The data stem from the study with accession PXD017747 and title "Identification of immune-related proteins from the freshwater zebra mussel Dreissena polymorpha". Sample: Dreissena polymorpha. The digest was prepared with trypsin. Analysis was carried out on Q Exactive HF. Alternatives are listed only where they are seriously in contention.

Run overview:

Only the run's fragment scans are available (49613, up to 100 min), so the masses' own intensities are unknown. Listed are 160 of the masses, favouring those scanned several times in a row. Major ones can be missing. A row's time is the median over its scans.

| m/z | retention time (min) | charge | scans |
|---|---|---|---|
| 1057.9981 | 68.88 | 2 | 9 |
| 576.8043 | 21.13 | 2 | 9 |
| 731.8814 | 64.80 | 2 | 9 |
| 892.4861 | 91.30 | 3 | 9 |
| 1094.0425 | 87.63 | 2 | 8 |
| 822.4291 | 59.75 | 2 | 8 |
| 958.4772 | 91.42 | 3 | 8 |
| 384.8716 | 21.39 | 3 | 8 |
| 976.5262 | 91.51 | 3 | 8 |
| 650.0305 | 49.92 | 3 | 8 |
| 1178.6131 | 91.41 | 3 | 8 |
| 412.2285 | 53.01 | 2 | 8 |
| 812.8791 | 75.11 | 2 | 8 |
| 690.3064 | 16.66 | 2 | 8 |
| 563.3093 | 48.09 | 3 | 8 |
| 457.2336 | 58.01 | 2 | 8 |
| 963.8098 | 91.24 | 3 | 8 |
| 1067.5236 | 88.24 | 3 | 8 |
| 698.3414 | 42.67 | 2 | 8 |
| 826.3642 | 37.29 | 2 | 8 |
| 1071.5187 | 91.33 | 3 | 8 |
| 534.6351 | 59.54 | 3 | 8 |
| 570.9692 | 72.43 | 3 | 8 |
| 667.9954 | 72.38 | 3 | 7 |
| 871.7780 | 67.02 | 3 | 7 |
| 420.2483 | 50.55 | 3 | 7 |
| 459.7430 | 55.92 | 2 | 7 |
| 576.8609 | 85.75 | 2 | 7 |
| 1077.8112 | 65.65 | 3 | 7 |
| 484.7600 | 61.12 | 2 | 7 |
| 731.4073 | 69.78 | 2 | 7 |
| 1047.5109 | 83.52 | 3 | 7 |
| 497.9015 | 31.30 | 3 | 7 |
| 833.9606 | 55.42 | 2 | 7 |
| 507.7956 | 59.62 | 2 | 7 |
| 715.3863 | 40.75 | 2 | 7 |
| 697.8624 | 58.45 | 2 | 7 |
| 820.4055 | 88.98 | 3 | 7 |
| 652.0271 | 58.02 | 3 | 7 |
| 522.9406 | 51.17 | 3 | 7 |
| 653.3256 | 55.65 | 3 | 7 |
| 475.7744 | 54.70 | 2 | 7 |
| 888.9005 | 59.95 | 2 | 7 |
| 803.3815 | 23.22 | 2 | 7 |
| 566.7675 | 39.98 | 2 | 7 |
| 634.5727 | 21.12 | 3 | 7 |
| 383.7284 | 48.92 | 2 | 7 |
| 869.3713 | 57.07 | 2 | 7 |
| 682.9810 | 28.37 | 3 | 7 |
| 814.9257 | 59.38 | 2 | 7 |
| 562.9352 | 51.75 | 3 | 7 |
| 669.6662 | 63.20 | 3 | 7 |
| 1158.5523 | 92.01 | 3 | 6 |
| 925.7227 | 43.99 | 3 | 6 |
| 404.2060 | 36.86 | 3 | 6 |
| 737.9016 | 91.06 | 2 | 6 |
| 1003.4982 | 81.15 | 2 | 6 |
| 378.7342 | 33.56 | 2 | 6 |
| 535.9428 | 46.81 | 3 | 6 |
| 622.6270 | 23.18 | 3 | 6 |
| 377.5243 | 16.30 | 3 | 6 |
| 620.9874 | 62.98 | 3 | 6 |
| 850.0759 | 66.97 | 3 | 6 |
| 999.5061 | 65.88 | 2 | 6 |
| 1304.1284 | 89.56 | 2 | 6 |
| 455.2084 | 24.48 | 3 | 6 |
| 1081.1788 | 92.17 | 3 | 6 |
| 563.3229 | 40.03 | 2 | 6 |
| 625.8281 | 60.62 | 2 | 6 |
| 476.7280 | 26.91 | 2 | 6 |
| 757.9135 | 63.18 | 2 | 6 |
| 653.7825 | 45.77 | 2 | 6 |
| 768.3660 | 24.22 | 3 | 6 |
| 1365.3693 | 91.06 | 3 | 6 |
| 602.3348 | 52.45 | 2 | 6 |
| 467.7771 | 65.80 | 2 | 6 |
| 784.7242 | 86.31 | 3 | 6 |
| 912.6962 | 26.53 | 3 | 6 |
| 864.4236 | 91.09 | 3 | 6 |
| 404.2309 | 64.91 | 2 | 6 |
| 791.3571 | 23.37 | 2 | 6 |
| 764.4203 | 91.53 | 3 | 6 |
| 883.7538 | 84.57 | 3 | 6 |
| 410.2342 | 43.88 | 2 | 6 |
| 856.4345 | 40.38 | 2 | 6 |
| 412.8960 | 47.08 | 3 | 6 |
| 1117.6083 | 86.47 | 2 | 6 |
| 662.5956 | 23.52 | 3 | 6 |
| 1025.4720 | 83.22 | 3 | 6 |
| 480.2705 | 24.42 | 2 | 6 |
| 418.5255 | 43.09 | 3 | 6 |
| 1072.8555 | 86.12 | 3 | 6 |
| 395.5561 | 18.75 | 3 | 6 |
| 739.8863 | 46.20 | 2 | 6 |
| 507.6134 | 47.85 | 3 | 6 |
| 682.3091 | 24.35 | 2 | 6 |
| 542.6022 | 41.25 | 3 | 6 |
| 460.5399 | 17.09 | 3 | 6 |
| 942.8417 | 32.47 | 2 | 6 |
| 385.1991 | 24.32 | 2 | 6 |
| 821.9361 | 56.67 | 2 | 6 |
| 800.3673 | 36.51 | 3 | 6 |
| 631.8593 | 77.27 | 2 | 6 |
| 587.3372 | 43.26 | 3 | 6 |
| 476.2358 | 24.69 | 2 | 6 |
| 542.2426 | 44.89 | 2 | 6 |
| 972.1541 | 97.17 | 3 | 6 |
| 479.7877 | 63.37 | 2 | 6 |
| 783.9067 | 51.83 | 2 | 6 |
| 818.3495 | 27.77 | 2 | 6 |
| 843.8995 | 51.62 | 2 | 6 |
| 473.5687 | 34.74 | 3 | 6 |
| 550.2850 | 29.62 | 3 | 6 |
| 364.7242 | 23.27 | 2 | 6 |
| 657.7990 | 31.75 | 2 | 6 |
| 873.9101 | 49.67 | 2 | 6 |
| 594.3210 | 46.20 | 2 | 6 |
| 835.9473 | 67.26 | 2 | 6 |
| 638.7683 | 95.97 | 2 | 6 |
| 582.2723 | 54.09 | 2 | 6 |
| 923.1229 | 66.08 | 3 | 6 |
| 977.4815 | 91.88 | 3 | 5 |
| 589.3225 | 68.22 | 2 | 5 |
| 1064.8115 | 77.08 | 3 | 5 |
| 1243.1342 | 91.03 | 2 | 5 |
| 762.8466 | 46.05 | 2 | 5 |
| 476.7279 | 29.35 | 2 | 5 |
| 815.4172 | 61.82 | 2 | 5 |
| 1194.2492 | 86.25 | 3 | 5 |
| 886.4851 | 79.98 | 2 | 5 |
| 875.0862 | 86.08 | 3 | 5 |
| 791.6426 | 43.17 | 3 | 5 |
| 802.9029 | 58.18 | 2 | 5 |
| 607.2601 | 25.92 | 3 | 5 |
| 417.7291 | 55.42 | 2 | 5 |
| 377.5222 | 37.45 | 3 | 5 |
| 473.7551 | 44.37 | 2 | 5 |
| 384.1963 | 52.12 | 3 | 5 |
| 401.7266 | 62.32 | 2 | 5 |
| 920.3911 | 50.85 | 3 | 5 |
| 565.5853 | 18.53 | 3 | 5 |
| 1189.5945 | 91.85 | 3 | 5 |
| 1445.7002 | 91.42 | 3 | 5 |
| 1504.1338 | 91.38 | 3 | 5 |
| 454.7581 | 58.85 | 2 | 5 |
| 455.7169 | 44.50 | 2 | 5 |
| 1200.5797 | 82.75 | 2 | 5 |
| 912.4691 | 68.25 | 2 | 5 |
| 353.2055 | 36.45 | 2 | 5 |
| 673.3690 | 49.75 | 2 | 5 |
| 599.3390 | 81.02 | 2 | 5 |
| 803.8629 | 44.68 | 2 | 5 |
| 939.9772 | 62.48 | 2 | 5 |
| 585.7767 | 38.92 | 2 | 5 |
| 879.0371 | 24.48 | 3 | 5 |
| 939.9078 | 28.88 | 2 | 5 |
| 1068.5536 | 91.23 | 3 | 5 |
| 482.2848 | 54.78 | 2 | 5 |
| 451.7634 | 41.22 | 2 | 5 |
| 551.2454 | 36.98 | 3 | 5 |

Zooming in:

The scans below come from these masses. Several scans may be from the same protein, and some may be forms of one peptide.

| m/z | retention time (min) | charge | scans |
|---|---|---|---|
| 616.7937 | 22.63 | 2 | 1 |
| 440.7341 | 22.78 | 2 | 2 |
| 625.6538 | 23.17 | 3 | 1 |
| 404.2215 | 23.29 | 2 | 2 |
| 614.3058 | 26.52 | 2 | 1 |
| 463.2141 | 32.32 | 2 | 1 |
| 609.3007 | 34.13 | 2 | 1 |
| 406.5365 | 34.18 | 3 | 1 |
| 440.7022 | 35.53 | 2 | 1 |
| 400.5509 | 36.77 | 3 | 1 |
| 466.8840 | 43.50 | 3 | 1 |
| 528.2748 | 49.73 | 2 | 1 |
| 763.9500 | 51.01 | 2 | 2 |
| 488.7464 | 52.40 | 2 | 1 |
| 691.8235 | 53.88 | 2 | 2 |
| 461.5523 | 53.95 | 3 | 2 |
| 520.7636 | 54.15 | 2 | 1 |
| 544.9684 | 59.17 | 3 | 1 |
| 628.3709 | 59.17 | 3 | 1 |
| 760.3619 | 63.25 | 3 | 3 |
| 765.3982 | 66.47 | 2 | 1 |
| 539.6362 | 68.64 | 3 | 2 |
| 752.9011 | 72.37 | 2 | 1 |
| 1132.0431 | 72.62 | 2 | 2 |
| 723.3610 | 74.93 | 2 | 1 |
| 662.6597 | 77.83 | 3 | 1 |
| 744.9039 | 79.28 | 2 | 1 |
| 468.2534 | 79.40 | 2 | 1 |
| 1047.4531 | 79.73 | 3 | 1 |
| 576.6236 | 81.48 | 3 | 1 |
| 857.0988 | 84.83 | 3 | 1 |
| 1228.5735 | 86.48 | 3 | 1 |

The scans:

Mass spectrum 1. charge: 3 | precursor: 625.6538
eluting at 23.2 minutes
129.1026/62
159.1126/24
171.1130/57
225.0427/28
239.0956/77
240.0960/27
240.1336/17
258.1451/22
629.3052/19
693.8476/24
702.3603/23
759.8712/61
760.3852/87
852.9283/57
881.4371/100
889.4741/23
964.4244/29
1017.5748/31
Likeliest peptide: no reliable match

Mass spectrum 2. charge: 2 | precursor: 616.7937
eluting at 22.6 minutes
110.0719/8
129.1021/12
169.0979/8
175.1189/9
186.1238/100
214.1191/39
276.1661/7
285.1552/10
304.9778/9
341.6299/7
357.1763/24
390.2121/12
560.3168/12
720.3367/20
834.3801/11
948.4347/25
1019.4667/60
Likeliest peptide: NVANNC[Carbamidomethyl]GINTR, 0.99
Fragment assignments: {"y1+": 175.1189, "a2+": 186.1238, "b2+": 214.1191, "y2+": 276.1661, "b3+": 285.1552, "y3+": 390.2121, "y5+": 560.3168, "y6+": 720.3367, "y7+": 834.3801, "y8+": 948.4347, "y9+": 1019.4667}

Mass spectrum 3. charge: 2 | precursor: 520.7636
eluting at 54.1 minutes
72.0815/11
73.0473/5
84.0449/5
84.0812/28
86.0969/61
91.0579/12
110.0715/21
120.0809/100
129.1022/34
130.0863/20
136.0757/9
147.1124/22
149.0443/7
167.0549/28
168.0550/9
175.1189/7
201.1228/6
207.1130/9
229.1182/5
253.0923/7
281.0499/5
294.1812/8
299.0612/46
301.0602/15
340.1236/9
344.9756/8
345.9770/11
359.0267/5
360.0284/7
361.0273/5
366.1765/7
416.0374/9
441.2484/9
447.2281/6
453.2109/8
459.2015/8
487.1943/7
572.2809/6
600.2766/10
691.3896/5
Likeliest peptide: FSDHIFFK, 0.99
Fragment assignments: {"imm(K-NH3)": 84.0812, "imm(L/I)": 86.0969, "imm(H)": 110.0715, "imm(F)": 120.0809, "y1-H2O+": 129.1022, "y1-NH3+": 130.0863, "y1+": 147.1124, "a2+": 207.1130, "DH internal": 253.0923, "y2+": 294.1812, "SDH internal": 340.1236, "DHI internal": 366.1765, "y3+": 441.2484, "y7++": 447.2281, "SDHI internal": 453.2109, "b4+": 487.1943, "a5+": 572.2809, "b5+": 600.2766, "y5+": 691.3896}

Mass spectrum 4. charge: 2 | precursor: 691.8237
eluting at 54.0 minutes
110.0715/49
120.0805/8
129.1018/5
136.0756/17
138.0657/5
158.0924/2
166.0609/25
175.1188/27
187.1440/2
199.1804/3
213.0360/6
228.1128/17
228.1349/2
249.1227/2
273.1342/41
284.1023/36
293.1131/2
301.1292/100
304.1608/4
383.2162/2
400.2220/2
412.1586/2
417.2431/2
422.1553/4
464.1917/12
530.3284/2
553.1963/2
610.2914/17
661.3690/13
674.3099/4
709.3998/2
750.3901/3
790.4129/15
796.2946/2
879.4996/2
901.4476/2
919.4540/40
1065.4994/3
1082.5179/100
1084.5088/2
Likeliest peptide: YHYEEMLLER, 0.99
Fragment assignments: {"imm(H)": 110.0715, "imm(Y)": 136.0756, "y1-NH3+": 158.0924, "y1+": 175.1188, "a2+": 273.1342, "YE internal": 293.1131, "b2+": 301.1292, "y2+": 304.1608, "y3-NH3+": 400.2220, "y3+": 417.2431, "YEE internal": 422.1553, "b3+": 464.1917, "y4+": 530.3284, "YEEM internal": 553.1963, "y9++": 610.2914, "y5+": 661.3690, "y6+": 790.4129, "y7-H2O+": 901.4476, "y7+": 919.4540, "y8-NH3+": 1065.4994, "y8+": 1082.5179}

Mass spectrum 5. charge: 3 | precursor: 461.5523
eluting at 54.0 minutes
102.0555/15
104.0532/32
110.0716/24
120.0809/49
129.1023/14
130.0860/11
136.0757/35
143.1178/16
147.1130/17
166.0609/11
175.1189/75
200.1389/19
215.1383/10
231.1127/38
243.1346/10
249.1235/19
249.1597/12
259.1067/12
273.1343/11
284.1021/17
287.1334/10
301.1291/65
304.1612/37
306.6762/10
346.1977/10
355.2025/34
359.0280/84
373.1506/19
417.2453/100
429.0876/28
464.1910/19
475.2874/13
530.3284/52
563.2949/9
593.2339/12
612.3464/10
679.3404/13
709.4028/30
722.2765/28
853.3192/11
The same neutral mass as scan 4, at another charge and at about the same time. Recurring here: that scan's b2+, b3+, y1+, y2+, y3+ and y4+.
Likeliest peptide: YHYEEMLLER, 0.99
Fragment assignments: {"imm(E)": 102.0555, "imm(M)": 104.0532, "imm(H)": 110.0716, "imm(Y)": 136.0757, "y1+": 175.1189, "LE-CO internal": 215.1383, "LE internal": 243.1346, "a2+": 273.1343, "y2-NH3+": 287.1334, "b2+": 301.1291, "y2+": 304.1612, "y3+": 417.2453, "b3+": 464.1910, "y4+": 530.3284, "b4+": 593.2339, "b5+": 722.2765, "b6+": 853.3192}

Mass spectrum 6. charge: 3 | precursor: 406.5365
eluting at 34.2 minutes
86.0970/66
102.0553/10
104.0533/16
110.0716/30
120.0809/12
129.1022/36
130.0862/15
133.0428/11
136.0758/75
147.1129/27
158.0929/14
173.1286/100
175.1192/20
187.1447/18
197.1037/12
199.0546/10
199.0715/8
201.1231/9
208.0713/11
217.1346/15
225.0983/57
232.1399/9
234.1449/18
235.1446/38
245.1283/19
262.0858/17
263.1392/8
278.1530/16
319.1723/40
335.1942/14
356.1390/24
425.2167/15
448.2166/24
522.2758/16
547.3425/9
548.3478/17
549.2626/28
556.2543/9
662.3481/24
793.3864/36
Likeliest peptide: SLSHMLTESGR, 0.99
Fragment assignments: {"imm(L/I)": 86.0970, "imm(E)": 102.0553, "imm(M)": 104.0533, "imm(H)": 110.0716, "y1-NH3+": 158.0929, "a2+": 173.1286, "y1+": 175.1192, "SH-CO internal": 197.1037, "b2+": 201.1231, "SH internal": 225.0983, "y2+": 232.1399, "y3+": 319.1723, "SHM internal": 356.1390, "b4+": 425.2167, "y4+": 448.2166, "y5+": 549.2626, "b5+": 556.2543, "y6+": 662.3481, "y7+": 793.3864}

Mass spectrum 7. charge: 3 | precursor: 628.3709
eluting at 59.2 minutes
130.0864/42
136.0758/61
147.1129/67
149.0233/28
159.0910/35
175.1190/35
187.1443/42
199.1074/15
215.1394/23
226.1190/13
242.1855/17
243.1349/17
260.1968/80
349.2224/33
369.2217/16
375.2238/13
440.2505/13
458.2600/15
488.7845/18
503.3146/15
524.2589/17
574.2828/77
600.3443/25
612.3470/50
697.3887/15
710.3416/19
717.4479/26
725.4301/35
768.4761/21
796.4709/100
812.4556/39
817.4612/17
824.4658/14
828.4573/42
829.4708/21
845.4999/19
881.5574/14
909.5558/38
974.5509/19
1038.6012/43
Likeliest peptide: VIRNELALEQTLKDIK, 0.50 / VLRNELALEQTLKDIK, 0.50
Fragment assignments for the first candidate: {"y1-NH3+": 130.0864, "y1+": 147.1129, "TL-CO internal": 187.1443, "TL internal": 215.1394, "y2-H2O+": 242.1855, "EL internal": 243.1349, "y2+": 260.1968, "y3+": 375.2238, "TLKD internal": 458.2600, "y4+": 503.3146, "b5+": 612.3470, "y6+": 717.4479, "b6+": 725.4301, "a7+": 768.4761, "b7+": 796.4709, "b14++": 812.4556, "a8+": 881.5574, "b8+": 909.5558, "y8+": 974.5509, "b9+": 1038.6012}

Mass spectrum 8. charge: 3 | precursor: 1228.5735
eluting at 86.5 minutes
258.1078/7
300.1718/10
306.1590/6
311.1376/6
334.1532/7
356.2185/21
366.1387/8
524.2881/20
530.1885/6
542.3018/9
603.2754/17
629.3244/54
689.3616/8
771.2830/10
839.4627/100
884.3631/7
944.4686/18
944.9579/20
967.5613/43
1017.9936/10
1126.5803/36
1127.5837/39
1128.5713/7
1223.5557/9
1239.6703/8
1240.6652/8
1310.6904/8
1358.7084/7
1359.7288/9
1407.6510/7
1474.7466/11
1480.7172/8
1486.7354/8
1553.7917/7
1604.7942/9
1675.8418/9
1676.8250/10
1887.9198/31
Likeliest peptide: ELLWFYQEGASYC[Carbamidomethyl]FPDAMDEYVKPIPEVER as its M+2 isotope, 0.90
Fragment assignments: {"QE internal": 258.1078, "LW internal": 300.1718, "y5-H2O++": 306.1590, "FY internal": 311.1376, "WF internal": 334.1532, "b3+": 356.2185, "b4-H2O+": 524.2881, "PDAMD internal": 530.1885, "b4+": 542.3018, "y5+": 629.3244, "b5+": 689.3616, "y7+": 839.4627, "y16++": 944.4686, "y8+": 967.5613, "y17++": 1017.9936, "y11+": 1358.7084, "y13+": 1604.7942, "y14+": 1675.8418, "y16+": 1887.9198}

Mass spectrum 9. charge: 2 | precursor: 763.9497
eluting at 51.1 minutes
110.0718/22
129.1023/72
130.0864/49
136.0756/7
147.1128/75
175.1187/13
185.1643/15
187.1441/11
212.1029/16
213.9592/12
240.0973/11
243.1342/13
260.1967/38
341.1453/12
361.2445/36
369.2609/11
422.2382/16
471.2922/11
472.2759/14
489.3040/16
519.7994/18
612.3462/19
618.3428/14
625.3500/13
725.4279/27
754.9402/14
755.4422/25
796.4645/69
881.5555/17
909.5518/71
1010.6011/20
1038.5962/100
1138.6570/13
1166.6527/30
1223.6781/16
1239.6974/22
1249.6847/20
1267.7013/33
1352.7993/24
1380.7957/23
Likeliest peptide: VIRNELALEQTLK, 0.50 / VLRNELALEQTLK, 0.50
Fragment assignments for the first candidate: {"y1-H2O+": 129.1023, "y1-NH3+": 130.0864, "y1+": 147.1128, "a2+": 185.1643, "EL internal": 243.1342, "y2+": 260.1967, "y3+": 361.2445, "b3+": 369.2609, "y4-H2O+": 471.2922, "y4-NH3+": 472.2759, "y4+": 489.3040, "b9++": 519.7994, "b5+": 612.3462, "y5+": 618.3428, "b11-H2O++": 625.3500, "b6+": 725.4279, "precursor-H2O++": 754.9402, "precursor-NH3++": 755.4422, "b7+": 796.4645, "a8+": 881.5555, "b8+": 909.5518, "a9+": 1010.6011, "b9+": 1038.5962, "a10+": 1138.6570, "b10+": 1166.6527, "a11+": 1239.6974, "b11-H2O+": 1249.6847, "b11+": 1267.7013, "b12+": 1380.7957}

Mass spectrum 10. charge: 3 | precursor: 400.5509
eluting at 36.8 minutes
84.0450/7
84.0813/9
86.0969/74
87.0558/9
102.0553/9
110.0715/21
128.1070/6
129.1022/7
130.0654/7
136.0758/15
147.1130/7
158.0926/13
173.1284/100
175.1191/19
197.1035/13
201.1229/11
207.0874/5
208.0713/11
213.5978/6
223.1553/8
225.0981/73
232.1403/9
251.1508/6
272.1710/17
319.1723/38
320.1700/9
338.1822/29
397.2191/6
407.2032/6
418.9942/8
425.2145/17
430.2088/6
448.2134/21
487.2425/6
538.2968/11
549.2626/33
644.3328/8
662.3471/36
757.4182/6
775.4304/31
Likeliest peptide: SLSHILTESGR, 0.99
Fragment assignments: {"imm(E-H2O)": 84.0450, "imm(L/I)": 86.0969, "imm(E)": 102.0553, "imm(H)": 110.0715, "y1-NH3+": 158.0926, "a2+": 173.1284, "y1+": 175.1191, "SH-CO internal": 197.1035, "b2+": 201.1229, "SH-H2O internal": 207.0874, "HI-CO internal": 223.1553, "SH internal": 225.0981, "y2+": 232.1403, "HI internal": 251.1508, "y3+": 319.1723, "LSH-H2O internal": 320.1700, "LSH internal": 338.1822, "a4+": 397.2191, "b4-H2O+": 407.2032, "b4+": 425.2145, "y4-H2O+": 430.2088, "y4+": 448.2134, "b5+": 538.2968, "y5+": 549.2626, "y6-H2O+": 644.3328, "y6+": 662.3471, "y7-H2O+": 757.4182, "y7+": 775.4304}

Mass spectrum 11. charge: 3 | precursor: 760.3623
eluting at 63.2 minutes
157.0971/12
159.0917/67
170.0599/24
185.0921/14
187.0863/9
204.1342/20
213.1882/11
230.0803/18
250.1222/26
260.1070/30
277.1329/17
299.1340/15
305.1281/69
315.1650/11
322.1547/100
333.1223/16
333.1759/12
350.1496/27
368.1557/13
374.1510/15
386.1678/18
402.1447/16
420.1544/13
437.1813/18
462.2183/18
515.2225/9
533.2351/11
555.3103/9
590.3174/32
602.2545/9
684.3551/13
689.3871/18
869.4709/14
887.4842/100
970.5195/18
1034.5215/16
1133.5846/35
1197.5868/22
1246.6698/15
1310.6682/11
Likeliest peptide: WYSPSNSFIYM[Oxidation]PTVKEEGK, 0.75 / something else, 0.25
Fragment assignments: {"SP-CO internal": 157.0971, "imm(W)": 159.0917, "SP internal": 185.0921, "y2+": 204.1342, "PSN internal": 299.1340, "y3-H2O+": 315.1650, "a2+": 322.1547, "y3+": 333.1759, "b2+": 350.1496, "SPSN internal": 386.1678, "b3+": 437.1813, "y4+": 462.2183, "PSNSF internal": 533.2351, "PTVKE internal": 555.3103, "y5+": 590.3174, "PTVKEE internal": 684.3551, "y6+": 689.3871, "y8-H2O+": 869.4709, "y8+": 887.4842, "y9-CH4SO+": 970.5195, "y9+": 1034.5215, "y10-CH4SO+": 1133.5846, "y10+": 1197.5868, "y11-CH4SO+": 1246.6698, "y11+": 1310.6682}

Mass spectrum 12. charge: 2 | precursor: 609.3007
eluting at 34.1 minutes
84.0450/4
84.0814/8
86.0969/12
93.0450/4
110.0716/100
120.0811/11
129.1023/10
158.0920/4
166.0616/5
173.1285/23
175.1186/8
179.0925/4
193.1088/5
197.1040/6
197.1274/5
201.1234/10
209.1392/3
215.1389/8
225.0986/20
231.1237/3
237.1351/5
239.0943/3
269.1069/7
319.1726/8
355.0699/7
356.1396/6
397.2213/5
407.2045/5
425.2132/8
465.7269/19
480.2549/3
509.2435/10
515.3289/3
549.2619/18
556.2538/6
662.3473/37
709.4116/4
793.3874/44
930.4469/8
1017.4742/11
Same neutral mass as scan 6, in a different charge state and at about the same time. The peaks in common include that scan's b2+, b4+, b5+, y1+, y3+, y5+, y6+ and y7+.
Likeliest peptide: SLSHMLTESGR, 0.99
Fragment assignments: {"imm(E-H2O)": 84.0450, "imm(L/I)": 86.0969, "imm(H)": 110.0716, "y1-NH3+": 158.0920, "a2+": 173.1285, "y1+": 175.1186, "SH-CO internal": 197.1040, "LT-H2O internal": 197.1274, "b2+": 201.1234, "LT internal": 215.1389, "SH internal": 225.0986, "HM internal": 269.1069, "y3+": 319.1726, "SHM internal": 356.1396, "a4+": 397.2213, "b4-H2O+": 407.2045, "b4+": 425.2132, "y8++": 465.7269, "y9++": 509.2435, "y5+": 549.2619, "b5+": 556.2538, "y6+": 662.3473, "y7+": 793.3874, "y8+": 930.4469, "y9+": 1017.4742}

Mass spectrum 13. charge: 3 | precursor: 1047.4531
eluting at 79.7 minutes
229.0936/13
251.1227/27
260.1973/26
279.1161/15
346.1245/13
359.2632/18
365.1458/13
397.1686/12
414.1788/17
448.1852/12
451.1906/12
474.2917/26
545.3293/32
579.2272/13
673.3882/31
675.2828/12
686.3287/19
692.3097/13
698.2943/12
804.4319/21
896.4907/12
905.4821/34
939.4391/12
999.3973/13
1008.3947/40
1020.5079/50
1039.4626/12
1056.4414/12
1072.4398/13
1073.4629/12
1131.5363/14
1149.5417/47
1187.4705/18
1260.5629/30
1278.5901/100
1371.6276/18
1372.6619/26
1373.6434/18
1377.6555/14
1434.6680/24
Likeliest peptide: MFGNELSYNMYGANNGVEEDTMQADVLK, 0.90
Fragment assignments: {"NN internal": 229.0936, "a2+": 251.1227, "y2+": 260.1973, "b2+": 279.1161, "EDT internal": 346.1245, "y3+": 359.2632, "SYN internal": 365.1458, "FGNE internal": 448.1852, "y4+": 474.2917, "y5+": 545.3293, "b5+": 579.2272, "y6+": 673.3882, "b6-NH3+": 675.2828, "b6+": 692.3097, "y7+": 804.4319, "y8+": 905.4821, "y9+": 1020.5079, "b9+": 1056.4414, "y10-H2O+": 1131.5363, "y10+": 1149.5417, "b10+": 1187.4705, "y11-H2O+": 1260.5629, "y11+": 1278.5901, "y12+": 1377.6555, "y13+": 1434.6680}

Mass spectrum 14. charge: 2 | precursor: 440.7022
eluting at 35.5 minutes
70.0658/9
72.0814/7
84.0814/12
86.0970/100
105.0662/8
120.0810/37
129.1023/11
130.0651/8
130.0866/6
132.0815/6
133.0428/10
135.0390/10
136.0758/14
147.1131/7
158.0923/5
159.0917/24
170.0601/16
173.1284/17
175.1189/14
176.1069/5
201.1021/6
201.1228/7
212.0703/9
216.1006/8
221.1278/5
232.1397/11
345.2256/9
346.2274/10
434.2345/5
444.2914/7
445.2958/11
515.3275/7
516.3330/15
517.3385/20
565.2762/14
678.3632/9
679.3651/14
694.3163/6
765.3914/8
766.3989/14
Likeliest peptide: WEMATSR, 0.90
Fragment assignments: {"y1-NH3+": 158.0923, "imm(W)": 159.0917, "y1+": 175.1189, "y4+": 434.2345, "y5+": 565.2762, "y6+": 694.3163}

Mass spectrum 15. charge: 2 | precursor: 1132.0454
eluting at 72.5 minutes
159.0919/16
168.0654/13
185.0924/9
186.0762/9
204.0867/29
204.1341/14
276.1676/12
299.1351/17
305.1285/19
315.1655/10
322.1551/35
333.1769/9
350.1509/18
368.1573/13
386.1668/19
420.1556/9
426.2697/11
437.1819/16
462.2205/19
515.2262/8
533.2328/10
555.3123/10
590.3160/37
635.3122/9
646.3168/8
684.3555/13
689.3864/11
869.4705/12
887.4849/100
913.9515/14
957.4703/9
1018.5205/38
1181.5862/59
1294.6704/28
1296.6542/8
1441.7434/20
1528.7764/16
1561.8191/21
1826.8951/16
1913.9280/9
Likeliest peptide: WYSPSNSFIYMPTVKEEGK, 0.75 / something else, 0.25
Fragment assignments: {"imm(W)": 159.0919, "SP internal": 185.0924, "y2+": 204.1341, "PSN internal": 299.1351, "y3-H2O+": 315.1655, "a2+": 322.1551, "y3+": 333.1769, "b2+": 350.1509, "SPSN internal": 386.1668, "PTVK internal": 426.2697, "b3+": 437.1819, "y4+": 462.2205, "PSNSF internal": 533.2328, "PTVKE internal": 555.3123, "y5+": 590.3160, "PSNSFI internal": 646.3168, "PTVKEE internal": 684.3555, "y6+": 689.3864, "y8-H2O+": 869.4705, "y8+": 887.4849, "y16++": 913.9515, "y17++": 957.4703, "y9+": 1018.5205, "y10+": 1181.5862, "y11+": 1294.6704, "y12+": 1441.7434, "y13+": 1528.7764, "y16+": 1826.8951, "y17+": 1913.9280}

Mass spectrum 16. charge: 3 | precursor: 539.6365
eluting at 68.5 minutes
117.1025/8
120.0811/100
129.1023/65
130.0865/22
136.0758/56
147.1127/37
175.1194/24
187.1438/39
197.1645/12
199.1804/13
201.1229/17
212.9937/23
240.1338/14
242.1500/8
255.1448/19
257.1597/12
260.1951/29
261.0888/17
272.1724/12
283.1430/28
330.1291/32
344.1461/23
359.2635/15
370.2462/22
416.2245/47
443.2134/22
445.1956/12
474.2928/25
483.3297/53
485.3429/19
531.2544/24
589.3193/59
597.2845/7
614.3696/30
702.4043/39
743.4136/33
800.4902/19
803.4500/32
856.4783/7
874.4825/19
Likeliest peptide: KQILMEATLN[Deamidated]DVIK, 0.99
Fragment assignments: {"b2-H2O++": 120.0811, "y1-H2O+": 129.1023, "y1-NH3+": 130.0865, "y1+": 147.1127, "b2-NH3+": 240.1338, "QI internal": 242.1500, "b2+": 257.1597, "y2+": 260.1951, "ME internal": 261.0888, "N[Deamidated]DV internal": 330.1291, "LN[Deamidated]D internal": 344.1461, "y3+": 359.2635, "b3+": 370.2462, "LN[Deamidated]DV internal": 443.2134, "TLN[Deamidated]D internal": 445.1956, "y4+": 474.2928, "b4+": 483.3297, "y5+": 589.3193, "b5+": 614.3696, "y6+": 702.4043, "b6+": 743.4136, "y7+": 803.4500, "y8-H2O+": 856.4783, "y8+": 874.4825}

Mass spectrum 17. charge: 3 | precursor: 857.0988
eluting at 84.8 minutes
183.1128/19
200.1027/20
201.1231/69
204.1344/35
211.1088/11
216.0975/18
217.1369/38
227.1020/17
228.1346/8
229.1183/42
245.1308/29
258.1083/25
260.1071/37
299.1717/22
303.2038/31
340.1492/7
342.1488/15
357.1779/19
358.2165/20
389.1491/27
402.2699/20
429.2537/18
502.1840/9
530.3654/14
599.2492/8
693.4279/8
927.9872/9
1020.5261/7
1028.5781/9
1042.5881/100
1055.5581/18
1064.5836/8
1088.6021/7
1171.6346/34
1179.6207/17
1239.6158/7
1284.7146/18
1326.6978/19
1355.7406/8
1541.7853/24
Likeliest peptide: EVMQEVAQLSQFDEELYKVVGK, 0.90
Fragment assignments: {"a2+": 201.1231, "y2+": 204.1344, "b2-H2O+": 211.1088, "b2+": 229.1183, "VAQ internal": 299.1717, "y3+": 303.2038, "b3-H2O+": 342.1488, "QEV internal": 357.1779, "MQE internal": 389.1491, "y4+": 402.2699, "y5+": 530.3654, "b5-H2O+": 599.2492, "y6+": 693.4279, "y10+": 1179.6207, "y11+": 1326.6978, "y13+": 1541.7853}
Probably co-isolated: MILALEPETVLTGGLR, charge 2, m/z 856.99; its peaks: b2+ 245.1308, b3+ 358.2165, b4+ 429.2537, y10+ 1042.5881, y11+ 1171.6346, y12+ 1284.7146

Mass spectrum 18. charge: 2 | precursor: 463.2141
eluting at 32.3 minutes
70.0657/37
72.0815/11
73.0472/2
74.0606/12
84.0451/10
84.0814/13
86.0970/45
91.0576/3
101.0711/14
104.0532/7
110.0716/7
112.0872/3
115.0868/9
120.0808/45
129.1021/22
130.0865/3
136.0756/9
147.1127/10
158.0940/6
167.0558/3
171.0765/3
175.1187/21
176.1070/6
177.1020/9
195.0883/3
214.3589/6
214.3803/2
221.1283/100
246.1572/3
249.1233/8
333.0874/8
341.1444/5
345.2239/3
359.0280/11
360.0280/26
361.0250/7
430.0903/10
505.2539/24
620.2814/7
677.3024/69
Likeliest peptide: TFGDC[Carbamidomethyl]VAR, 0.99
Fragment assignments: {"imm(V)": 72.0815, "a1+": 74.0606, "imm(R-NH3)": 112.0872, "imm(F)": 120.0808, "y1-NH3+": 158.0940, "y1+": 175.1187, "a2+": 221.1283, "y2+": 246.1572, "b2+": 249.1233, "GDC[Carbamidomethyl] internal": 333.0874, "y3+": 345.2239, "y4+": 505.2539, "y5+": 620.2814, "y6+": 677.3024}

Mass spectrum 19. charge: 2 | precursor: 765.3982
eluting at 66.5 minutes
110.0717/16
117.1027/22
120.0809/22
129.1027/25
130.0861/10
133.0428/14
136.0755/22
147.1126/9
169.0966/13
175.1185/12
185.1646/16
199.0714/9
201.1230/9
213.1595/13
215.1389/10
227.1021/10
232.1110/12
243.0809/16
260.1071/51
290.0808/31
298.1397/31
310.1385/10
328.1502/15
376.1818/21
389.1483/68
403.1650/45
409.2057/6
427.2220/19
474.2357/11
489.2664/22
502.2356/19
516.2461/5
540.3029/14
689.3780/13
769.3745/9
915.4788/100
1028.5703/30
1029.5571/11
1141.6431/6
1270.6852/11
Likeliest peptide: VC[Carbamidomethyl]EILPETVINDK, 0.99
Fragment assignments: {"y1-H2O+": 129.1027, "y1-NH3+": 130.0861, "imm(C(cam))": 133.0428, "y1+": 147.1126, "VI-CO internal": 185.1646, "TV internal": 201.1230, "VI internal": 213.1595, "PE internal": 227.1021, "a2+": 232.1110, "b2+": 260.1071, "C[Carbamidomethyl]E internal": 290.0808, "PET-H2O internal": 310.1385, "PET internal": 328.1502, "y3+": 376.1818, "b3+": 389.1483, "C[Carbamidomethyl]EI internal": 403.1650, "a4+": 474.2357, "y4+": 489.2664, "b4+": 502.2356, "C[Carbamidomethyl]EIL internal": 516.2461, "PETVI internal": 540.3029, "y6+": 689.3780, "y8+": 915.4788, "y9+": 1028.5703, "y10+": 1141.6431, "y11+": 1270.6852}

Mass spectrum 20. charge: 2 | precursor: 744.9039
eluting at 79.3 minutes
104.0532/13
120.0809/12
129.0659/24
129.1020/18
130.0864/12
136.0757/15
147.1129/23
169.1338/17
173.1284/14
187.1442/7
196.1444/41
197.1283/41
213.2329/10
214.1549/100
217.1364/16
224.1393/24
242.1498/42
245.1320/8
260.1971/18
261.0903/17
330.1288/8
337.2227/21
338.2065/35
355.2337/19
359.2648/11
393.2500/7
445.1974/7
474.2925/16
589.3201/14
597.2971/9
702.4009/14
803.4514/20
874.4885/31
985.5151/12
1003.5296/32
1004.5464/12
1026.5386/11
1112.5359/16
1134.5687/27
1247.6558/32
Against scan 16, the neutral mass is about 128.09 Da lighter. Recurring here: that scan's y1+, y2+, y3+, y4+, y5+, y6+, y7+ and y8+. Moved by the same mass: that scan's b3+ to 242.1498 (b2+ here), b4+ to 355.2337 (b3+ here).
Likeliest peptide: QILMEATLN[Deamidated]DVIK, 0.99
Fragment assignments: {"imm(M)": 104.0532, "y1-H2O+": 129.1020, "y1-NH3+": 130.0864, "y1+": 147.1129, "a2+": 214.1549, "LM-CO internal": 217.1364, "b2-H2O+": 224.1393, "b2+": 242.1498, "LM internal": 245.1320, "y2+": 260.1971, "ME internal": 261.0903, "N[Deamidated]DV internal": 330.1288, "b3-H2O+": 337.2227, "b3-NH3+": 338.2065, "b3+": 355.2337, "y3+": 359.2648, "y4+": 474.2925, "y5+": 589.3201, "y6+": 702.4009, "y7+": 803.4514, "y8+": 874.4885, "y9-H2O+": 985.5151, "y9+": 1003.5296, "b10-H2O+": 1112.5359, "y10+": 1134.5687, "y11+": 1247.6558}

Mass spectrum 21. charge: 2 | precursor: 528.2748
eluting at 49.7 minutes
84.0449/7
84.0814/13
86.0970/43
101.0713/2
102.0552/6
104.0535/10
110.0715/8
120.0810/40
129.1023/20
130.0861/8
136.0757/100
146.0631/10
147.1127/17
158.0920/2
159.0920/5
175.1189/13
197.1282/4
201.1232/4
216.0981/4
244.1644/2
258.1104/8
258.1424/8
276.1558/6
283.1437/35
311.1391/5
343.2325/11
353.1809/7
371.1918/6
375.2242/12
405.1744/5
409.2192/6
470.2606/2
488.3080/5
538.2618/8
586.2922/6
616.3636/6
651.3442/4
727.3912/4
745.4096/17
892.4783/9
Likeliest peptide: YFEQIVEK, 0.99
Fragment assignments: {"imm(E-H2O)": 84.0449, "imm(K-NH3)": 84.0814, "imm(L/I)": 86.0970, "imm(Q)": 101.0713, "imm(E)": 102.0552, "imm(F)": 120.0810, "y1-H2O+": 129.1023, "y1-NH3+": 130.0861, "imm(Y)": 136.0757, "y1+": 147.1127, "EQ internal": 258.1104, "y2-H2O+": 258.1424, "y2+": 276.1558, "a2+": 283.1437, "b2+": 311.1391, "EQI-H2O internal": 353.1809, "EQI internal": 371.1918, "y3+": 375.2242, "FEQ internal": 405.1744, "EQIV internal": 470.2606, "y4+": 488.3080, "y5+": 616.3636, "y6+": 745.4096, "y7+": 892.4783}

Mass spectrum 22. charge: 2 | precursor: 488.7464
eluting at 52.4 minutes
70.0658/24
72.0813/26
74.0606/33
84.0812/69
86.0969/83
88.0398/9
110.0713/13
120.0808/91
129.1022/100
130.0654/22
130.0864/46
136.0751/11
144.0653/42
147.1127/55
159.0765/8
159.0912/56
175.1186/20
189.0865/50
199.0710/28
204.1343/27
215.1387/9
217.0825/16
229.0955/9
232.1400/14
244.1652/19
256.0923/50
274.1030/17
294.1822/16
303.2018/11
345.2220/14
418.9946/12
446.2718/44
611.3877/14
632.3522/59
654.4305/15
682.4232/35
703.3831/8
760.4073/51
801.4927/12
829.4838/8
Likeliest peptide: DTGAWTIGR, 0.99
Fragment assignments: {"imm(T)": 74.0606, "imm(L/I)": 86.0969, "a1+": 88.0398, "TG internal": 159.0765, "imm(W)": 159.0912, "y1+": 175.1186, "a2+": 189.0865, "b2-H2O+": 199.0710, "TI internal": 215.1387, "b2+": 217.0825, "y2+": 232.1400, "b3-H2O+": 256.0923, "b3+": 274.1030, "y3+": 345.2220, "y4+": 446.2718, "y5+": 632.3522, "y6+": 703.3831, "y7+": 760.4073}

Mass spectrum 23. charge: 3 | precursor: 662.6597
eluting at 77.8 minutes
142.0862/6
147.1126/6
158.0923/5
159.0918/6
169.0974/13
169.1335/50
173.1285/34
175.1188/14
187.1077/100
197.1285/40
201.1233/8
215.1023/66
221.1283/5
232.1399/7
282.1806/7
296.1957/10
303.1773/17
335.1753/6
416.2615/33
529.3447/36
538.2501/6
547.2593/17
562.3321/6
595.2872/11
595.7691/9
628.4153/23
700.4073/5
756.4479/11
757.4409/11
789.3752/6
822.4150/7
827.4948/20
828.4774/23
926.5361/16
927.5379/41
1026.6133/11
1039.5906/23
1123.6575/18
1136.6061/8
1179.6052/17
Likeliest peptide: unidentified

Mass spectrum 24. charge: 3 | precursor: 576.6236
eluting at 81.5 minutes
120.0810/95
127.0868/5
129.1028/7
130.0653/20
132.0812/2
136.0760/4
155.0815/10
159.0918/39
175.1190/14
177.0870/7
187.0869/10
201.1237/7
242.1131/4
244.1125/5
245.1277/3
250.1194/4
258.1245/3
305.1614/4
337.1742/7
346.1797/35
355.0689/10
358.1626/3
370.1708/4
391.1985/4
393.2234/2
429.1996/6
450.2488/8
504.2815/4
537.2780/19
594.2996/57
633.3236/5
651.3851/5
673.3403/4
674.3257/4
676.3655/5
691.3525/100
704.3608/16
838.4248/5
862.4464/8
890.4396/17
Likeliest peptide: KFDLEAWFPGSGAFR, 0.99
Fragment assignments: {"imm(F)": 120.0810, "PG-CO internal": 127.0868, "PG internal": 155.0815, "imm(W)": 159.0918, "y1+": 175.1190, "PGS internal": 242.1131, "FP internal": 245.1277, "AW internal": 258.1245, "y2-NH3+": 305.1614, "y7-H2O++": 337.1742, "y7++": 346.1797, "DLE internal": 358.1626, "PGSGA internal": 370.1708, "b3+": 391.1985, "y3+": 393.2234, "DLEA internal": 429.1996, "y4+": 450.2488, "b4+": 504.2815, "y5+": 537.2780, "y6+": 594.2996, "b5+": 633.3236, "y7-H2O+": 673.3403, "y7-NH3+": 674.3257, "a6+": 676.3655, "y7+": 691.3525, "b6+": 704.3608, "y8+": 838.4248, "a7+": 862.4464, "b7+": 890.4396}

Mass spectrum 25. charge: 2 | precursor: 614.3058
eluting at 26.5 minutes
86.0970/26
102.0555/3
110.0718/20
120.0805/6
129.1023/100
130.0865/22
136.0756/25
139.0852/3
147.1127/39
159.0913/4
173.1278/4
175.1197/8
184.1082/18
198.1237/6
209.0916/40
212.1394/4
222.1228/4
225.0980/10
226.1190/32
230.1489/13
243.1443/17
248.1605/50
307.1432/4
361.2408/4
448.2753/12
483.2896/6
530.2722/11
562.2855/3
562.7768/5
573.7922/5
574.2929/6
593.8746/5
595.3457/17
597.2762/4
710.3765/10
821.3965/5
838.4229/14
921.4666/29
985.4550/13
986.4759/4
Likeliest peptide: NKM[Oxidation]QDFSITK, 0.99
Fragment assignments: {"imm(L/I)": 86.0970, "imm(F)": 120.0805, "y1-H2O+": 129.1023, "y1-NH3+": 130.0865, "y1+": 147.1127, "b2-NH3+": 226.1190, "y2-H2O+": 230.1489, "b2+": 243.1443, "y2+": 248.1605, "y3+": 361.2408, "y4+": 448.2753, "y5+": 595.3457, "y6+": 710.3765, "y7-NH3+": 821.3965, "y7+": 838.4229, "y8-CH4SO+": 921.4666, "y8+": 985.4550}

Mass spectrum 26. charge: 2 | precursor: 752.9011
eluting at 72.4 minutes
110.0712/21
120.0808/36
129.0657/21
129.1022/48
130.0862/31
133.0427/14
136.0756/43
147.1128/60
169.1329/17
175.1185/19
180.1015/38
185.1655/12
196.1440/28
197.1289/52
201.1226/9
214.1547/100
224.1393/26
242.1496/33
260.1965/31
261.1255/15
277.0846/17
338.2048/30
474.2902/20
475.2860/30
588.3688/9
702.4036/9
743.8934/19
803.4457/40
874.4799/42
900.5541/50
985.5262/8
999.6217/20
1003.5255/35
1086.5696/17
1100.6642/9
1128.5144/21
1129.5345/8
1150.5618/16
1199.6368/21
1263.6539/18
Against scan 20, the neutral mass is about 15.99 Da heavier. Recurring here: that scan's b2+, y1+, y2+, y4+, y6+, y7+, y8+ and y9+. Shifted by that mass: that scan's y10+ to 1150.5618, y11+ to 1263.6539.
Likeliest peptide: QILM[Oxidation]EATLN[Deamidated]DVIK, 0.98
Fragment assignments: {"y1-H2O+": 129.1022, "y1-NH3+": 130.0862, "y1+": 147.1128, "a2+": 214.1547, "b2-H2O+": 224.1393, "b2+": 242.1496, "y2+": 260.1965, "LM[Oxidation] internal": 261.1255, "M[Oxidation]E internal": 277.0846, "b3-NH3+": 338.2048, "y4+": 474.2902, "y6+": 702.4036, "precursor-H2O++": 743.8934, "y7+": 803.4457, "y8+": 874.4799, "y9-H2O+": 985.5262, "y9+": 1003.5255, "y10-CH4SO+": 1086.5696, "b10-H2O+": 1128.5144, "y10+": 1150.5618, "y11+": 1263.6539}

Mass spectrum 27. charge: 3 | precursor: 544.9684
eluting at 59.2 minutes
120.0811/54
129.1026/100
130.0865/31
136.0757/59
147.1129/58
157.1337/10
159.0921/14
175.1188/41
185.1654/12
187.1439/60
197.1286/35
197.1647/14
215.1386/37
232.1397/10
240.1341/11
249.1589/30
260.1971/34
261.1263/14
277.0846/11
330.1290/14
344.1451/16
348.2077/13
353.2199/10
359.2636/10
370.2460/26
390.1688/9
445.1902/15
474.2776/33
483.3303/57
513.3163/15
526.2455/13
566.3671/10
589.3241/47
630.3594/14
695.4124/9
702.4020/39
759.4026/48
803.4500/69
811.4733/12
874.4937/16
Compared with scan 16, the neutral mass is about 16.00 Da heavier. Shared peaks include scan 16's b4+, y1+, y2+, y3+, y5+, y6+, y7+ and y8+. Moved by the same mass: that scan's b5+ to 630.3594, b6+ to 759.4026.
Likeliest peptide: KQILM[Oxidation]EATLN[Deamidated]DVIK, 0.98
Fragment assignments: {"b2-H2O++": 120.0811, "y1-H2O+": 129.1026, "y1-NH3+": 130.0865, "y1+": 147.1129, "TL-CO internal": 187.1439, "TL-H2O internal": 197.1286, "TL internal": 215.1386, "b2-NH3+": 240.1341, "y2+": 260.1971, "LM[Oxidation] internal": 261.1263, "M[Oxidation]E internal": 277.0846, "N[Deamidated]DV internal": 330.1290, "LN[Deamidated]D internal": 344.1451, "b3-NH3+": 353.2199, "y3+": 359.2636, "b3+": 370.2460, "LM[Oxidation]E internal": 390.1688, "TLN[Deamidated]D internal": 445.1902, "b4+": 483.3303, "b5-CH4SO+": 566.3671, "y5+": 589.3241, "b5+": 630.3594, "b6-CH4SO+": 695.4124, "y6+": 702.4020, "b6+": 759.4026, "y7+": 803.4500, "y8+": 874.4937}

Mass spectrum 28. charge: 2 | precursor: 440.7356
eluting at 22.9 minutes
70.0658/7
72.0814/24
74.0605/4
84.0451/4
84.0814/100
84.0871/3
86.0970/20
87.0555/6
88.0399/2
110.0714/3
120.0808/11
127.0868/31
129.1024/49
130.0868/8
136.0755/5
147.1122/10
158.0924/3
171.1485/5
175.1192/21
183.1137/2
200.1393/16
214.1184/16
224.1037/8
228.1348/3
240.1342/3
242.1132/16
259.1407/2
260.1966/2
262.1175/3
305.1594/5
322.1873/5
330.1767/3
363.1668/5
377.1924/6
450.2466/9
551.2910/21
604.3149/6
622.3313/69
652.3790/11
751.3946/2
Likeliest peptide: no peptide assigned

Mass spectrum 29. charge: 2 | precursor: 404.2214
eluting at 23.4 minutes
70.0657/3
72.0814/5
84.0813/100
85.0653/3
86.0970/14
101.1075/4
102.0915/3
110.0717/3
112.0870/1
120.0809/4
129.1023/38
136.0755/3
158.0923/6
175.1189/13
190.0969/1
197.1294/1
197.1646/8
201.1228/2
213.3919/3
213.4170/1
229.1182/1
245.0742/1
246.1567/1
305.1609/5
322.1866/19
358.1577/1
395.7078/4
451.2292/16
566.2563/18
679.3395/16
Likeliest peptide: unknown

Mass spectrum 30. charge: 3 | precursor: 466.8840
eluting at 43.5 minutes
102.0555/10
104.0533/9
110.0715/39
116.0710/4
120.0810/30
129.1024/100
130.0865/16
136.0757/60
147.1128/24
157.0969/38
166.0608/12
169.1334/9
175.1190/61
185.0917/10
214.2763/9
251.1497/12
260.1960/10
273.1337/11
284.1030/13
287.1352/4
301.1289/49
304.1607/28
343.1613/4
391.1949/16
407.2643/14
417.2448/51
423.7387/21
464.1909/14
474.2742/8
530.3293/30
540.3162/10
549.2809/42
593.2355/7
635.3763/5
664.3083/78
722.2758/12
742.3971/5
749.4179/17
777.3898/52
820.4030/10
Relative to scan 5, this peptide measures about 16.00 Da heavier. Shared peaks include scan 5's b2+, b3+, b4+, b5+, y1+, y2+, y3+ and y4+.
Likeliest peptide: YHYEEM[Oxidation]LLER, 0.99
Fragment assignments: {"imm(E)": 102.0555, "imm(M)": 104.0533, "imm(H)": 110.0715, "imm(Y)": 136.0757, "y1+": 175.1190, "a2+": 273.1337, "y2-NH3+": 287.1352, "b2+": 301.1289, "y2+": 304.1607, "y3+": 417.2448, "b3+": 464.1909, "y4+": 530.3293, "b4+": 593.2355, "b5+": 722.2758}

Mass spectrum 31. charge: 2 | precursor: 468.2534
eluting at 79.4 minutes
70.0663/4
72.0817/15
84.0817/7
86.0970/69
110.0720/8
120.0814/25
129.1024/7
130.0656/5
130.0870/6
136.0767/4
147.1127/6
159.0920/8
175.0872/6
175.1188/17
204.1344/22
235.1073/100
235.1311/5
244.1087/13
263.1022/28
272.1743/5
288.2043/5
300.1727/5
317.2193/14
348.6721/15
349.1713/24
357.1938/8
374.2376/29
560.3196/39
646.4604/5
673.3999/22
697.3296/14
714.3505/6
Likeliest peptide: DFIWGLGK, 0.99
Fragment assignments: {"imm(K-NH3)": 84.0817, "imm(L/I)": 86.0970, "imm(F)": 120.0814, "y1-H2O+": 129.1024, "y1-NH3+": 130.0870, "y1+": 147.1127, "imm(W)": 159.0920, "y2+": 204.1344, "a2+": 235.1073, "WG internal": 244.1087, "b2+": 263.1022, "IW-CO internal": 272.1743, "IW internal": 300.1727, "y3+": 317.2193, "IWG internal": 357.1938, "y4+": 374.2376, "y5+": 560.3196, "y6+": 673.3999}

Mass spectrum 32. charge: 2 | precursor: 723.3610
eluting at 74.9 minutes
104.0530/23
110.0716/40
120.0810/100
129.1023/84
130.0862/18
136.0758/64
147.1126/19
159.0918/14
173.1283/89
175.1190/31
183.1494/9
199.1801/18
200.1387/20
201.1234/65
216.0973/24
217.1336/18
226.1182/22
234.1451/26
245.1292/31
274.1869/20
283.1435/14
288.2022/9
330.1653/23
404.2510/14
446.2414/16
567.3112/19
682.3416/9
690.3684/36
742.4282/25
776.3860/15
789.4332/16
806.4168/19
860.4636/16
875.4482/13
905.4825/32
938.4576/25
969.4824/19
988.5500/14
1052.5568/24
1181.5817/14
Likeliest peptide: SLEFYTNVLGM[Oxidation]R, 0.90
Fragment assignments: {"imm(M)": 104.0530, "imm(F)": 120.0810, "imm(Y)": 136.0758, "a2+": 173.1283, "y1+": 175.1190, "b2+": 201.1234, "b3+": 330.1653, "y7+": 806.4168, "y8-CH4SO+": 905.4825, "y8+": 969.4824, "y9-CH4SO+": 1052.5568}

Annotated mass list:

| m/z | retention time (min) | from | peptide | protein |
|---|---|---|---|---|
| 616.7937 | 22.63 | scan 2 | NVANNC[Carbamidomethyl]GINTR | Protein kinase C (A0A9D4L651) |
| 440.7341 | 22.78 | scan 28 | unassigned | - |
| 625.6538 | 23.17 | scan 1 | unassigned | - |
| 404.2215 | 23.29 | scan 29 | unassigned | - |
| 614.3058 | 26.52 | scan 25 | NKM[Oxidation]QDFSITK | Vitellinogen open beta-sheet domain-containing protein (A0A9D4HE49) |
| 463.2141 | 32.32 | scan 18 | TFGDC[Carbamidomethyl]VAR | serine--tRNA ligase (A0A9D4MSH3) |
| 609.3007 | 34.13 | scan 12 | SLSHMLTESGR | Uncharacterized protein (A0A9D4JC29) |
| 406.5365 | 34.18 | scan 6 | SLSHMLTESGR | Uncharacterized protein (A0A9D4JC29) |
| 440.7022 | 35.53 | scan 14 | WEMATSR | Proline iminopeptidase (A0A9D4HFD0) |
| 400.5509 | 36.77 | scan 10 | SLSHILTESGR | a variant or close relative of Uncharacterized protein (A0A9D4JC29) |
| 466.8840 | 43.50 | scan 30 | YHYEEM[Oxidation]LLER | a variant or close relative of Uncharacterized protein (A0A9D4JC29) |
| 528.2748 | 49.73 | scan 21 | YFEQIVEK | Importin N-terminal domain-containing protein (A0A9D4IFS8) |
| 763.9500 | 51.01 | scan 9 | VIRNELALEQTLK (I or L uncertain) | Uncharacterized protein (A0A9D4JC29) |
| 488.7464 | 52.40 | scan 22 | DTGAWTIGR | Importin N-terminal domain-containing protein (A0A9D4IFS8) |
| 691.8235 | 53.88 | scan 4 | YHYEEMLLER | a variant or close relative of Uncharacterized protein (A0A9D4JC29) |
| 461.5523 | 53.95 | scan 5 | YHYEEMLLER | a variant or close relative of Uncharacterized protein (A0A9D4JC29) |
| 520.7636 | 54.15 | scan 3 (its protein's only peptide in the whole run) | FSDHIFFK | Phosphatidylinositol-specific phospholipase C X domain-containing protein (A0A9D4G5N2) (rests on one peptide) |
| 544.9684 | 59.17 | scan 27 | KQILM[Oxidation]EATLN[Deamidated]DVIK | Uncharacterized protein (A0A9D4JC29) |
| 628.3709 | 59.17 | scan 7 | VIRNELALEQTLKDIK (I or L uncertain) | Uncharacterized protein (A0A9D4JC29) |
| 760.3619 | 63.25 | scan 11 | WYSPSNSFIYM[Oxidation]PTVKEEGK (uncertain) | - |
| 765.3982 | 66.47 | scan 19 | VC[Carbamidomethyl]EILPETVINDK | Importin N-terminal domain-containing protein (A0A9D4IFS8) |
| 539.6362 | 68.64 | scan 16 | KQILMEATLN[Deamidated]DVIK | Uncharacterized protein (A0A9D4JC29) |
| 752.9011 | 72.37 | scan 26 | QILM[Oxidation]EATLN[Deamidated]DVIK | Uncharacterized protein (A0A9D4JC29) |
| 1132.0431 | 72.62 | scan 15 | WYSPSNSFIYMPTVKEEGK (uncertain) | - |
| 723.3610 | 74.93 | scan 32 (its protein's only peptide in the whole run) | SLEFYTNVLGM[Oxidation]R | lactoylglutathione lyase (A0A9D4RA83) (rests on one peptide) |
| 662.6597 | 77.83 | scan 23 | unassigned | - |
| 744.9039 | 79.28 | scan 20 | QILMEATLN[Deamidated]DVIK | Uncharacterized protein (A0A9D4JC29) |
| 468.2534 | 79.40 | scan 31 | DFIWGLGK | Protein kinase C (A0A9D4L651) |
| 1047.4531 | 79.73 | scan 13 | MFGNELSYNMYGANNGVEEDTMQADVLK | Vitellinogen open beta-sheet domain-containing protein (A0A9D4HE49) |
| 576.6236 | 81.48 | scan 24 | KFDLEAWFPGSGAFR | serine--tRNA ligase (A0A9D4MSH3) |
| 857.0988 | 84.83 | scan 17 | EVMQEVAQLSQFDEELYKVVGK | serine--tRNA ligase (A0A9D4MSH3) |
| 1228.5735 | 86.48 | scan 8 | ELLWFYQEGASYC[Carbamidomethyl]FPDAMDEYVKPIPEVER as its M+2 isotope | Proline iminopeptidase (A0A9D4HFD0) |

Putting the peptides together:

- Scans 2 and 31: 2 peptides of Protein kinase C (DPMN_093757, A0A9D4L651). These scans cover residues 187-194 and 287-297 of its 729 residues.
- Scans 4, 5, 6, 7, 9, 10, 12, 16, 20, 26, 27 and 30: 7 peptides of Uncharacterized protein (DPMN_135829, A0A9D4JC29) or of its close relatives.
- Scans 8 and 14: 2 peptides of Proline iminopeptidase (DPMN_057837, A0A9D4HFD0). These scans cover residues 172-201 and 230-236 of its 345 residues.
- Scans 13 and 25: 2 peptides of Vitellinogen open beta-sheet domain-containing protein (DPMN_105046, A0A9D4HE49). These scans cover residues 3-30 and 38-47 of its 103 residues.
- Scans 17, 18 and 24: 3 peptides of serine--tRNA ligase (DPMN_004336, A0A9D4MSH3). These scans cover residues 158-165, 232-253 and 376-390 of its 515 residues.
- Scans 19, 21 and 22: 3 peptides of Importin N-terminal domain-containing protein (DPMN_172139, A0A9D4IFS8). These scans cover residues 426-447 and 502-509 of its 879 residues.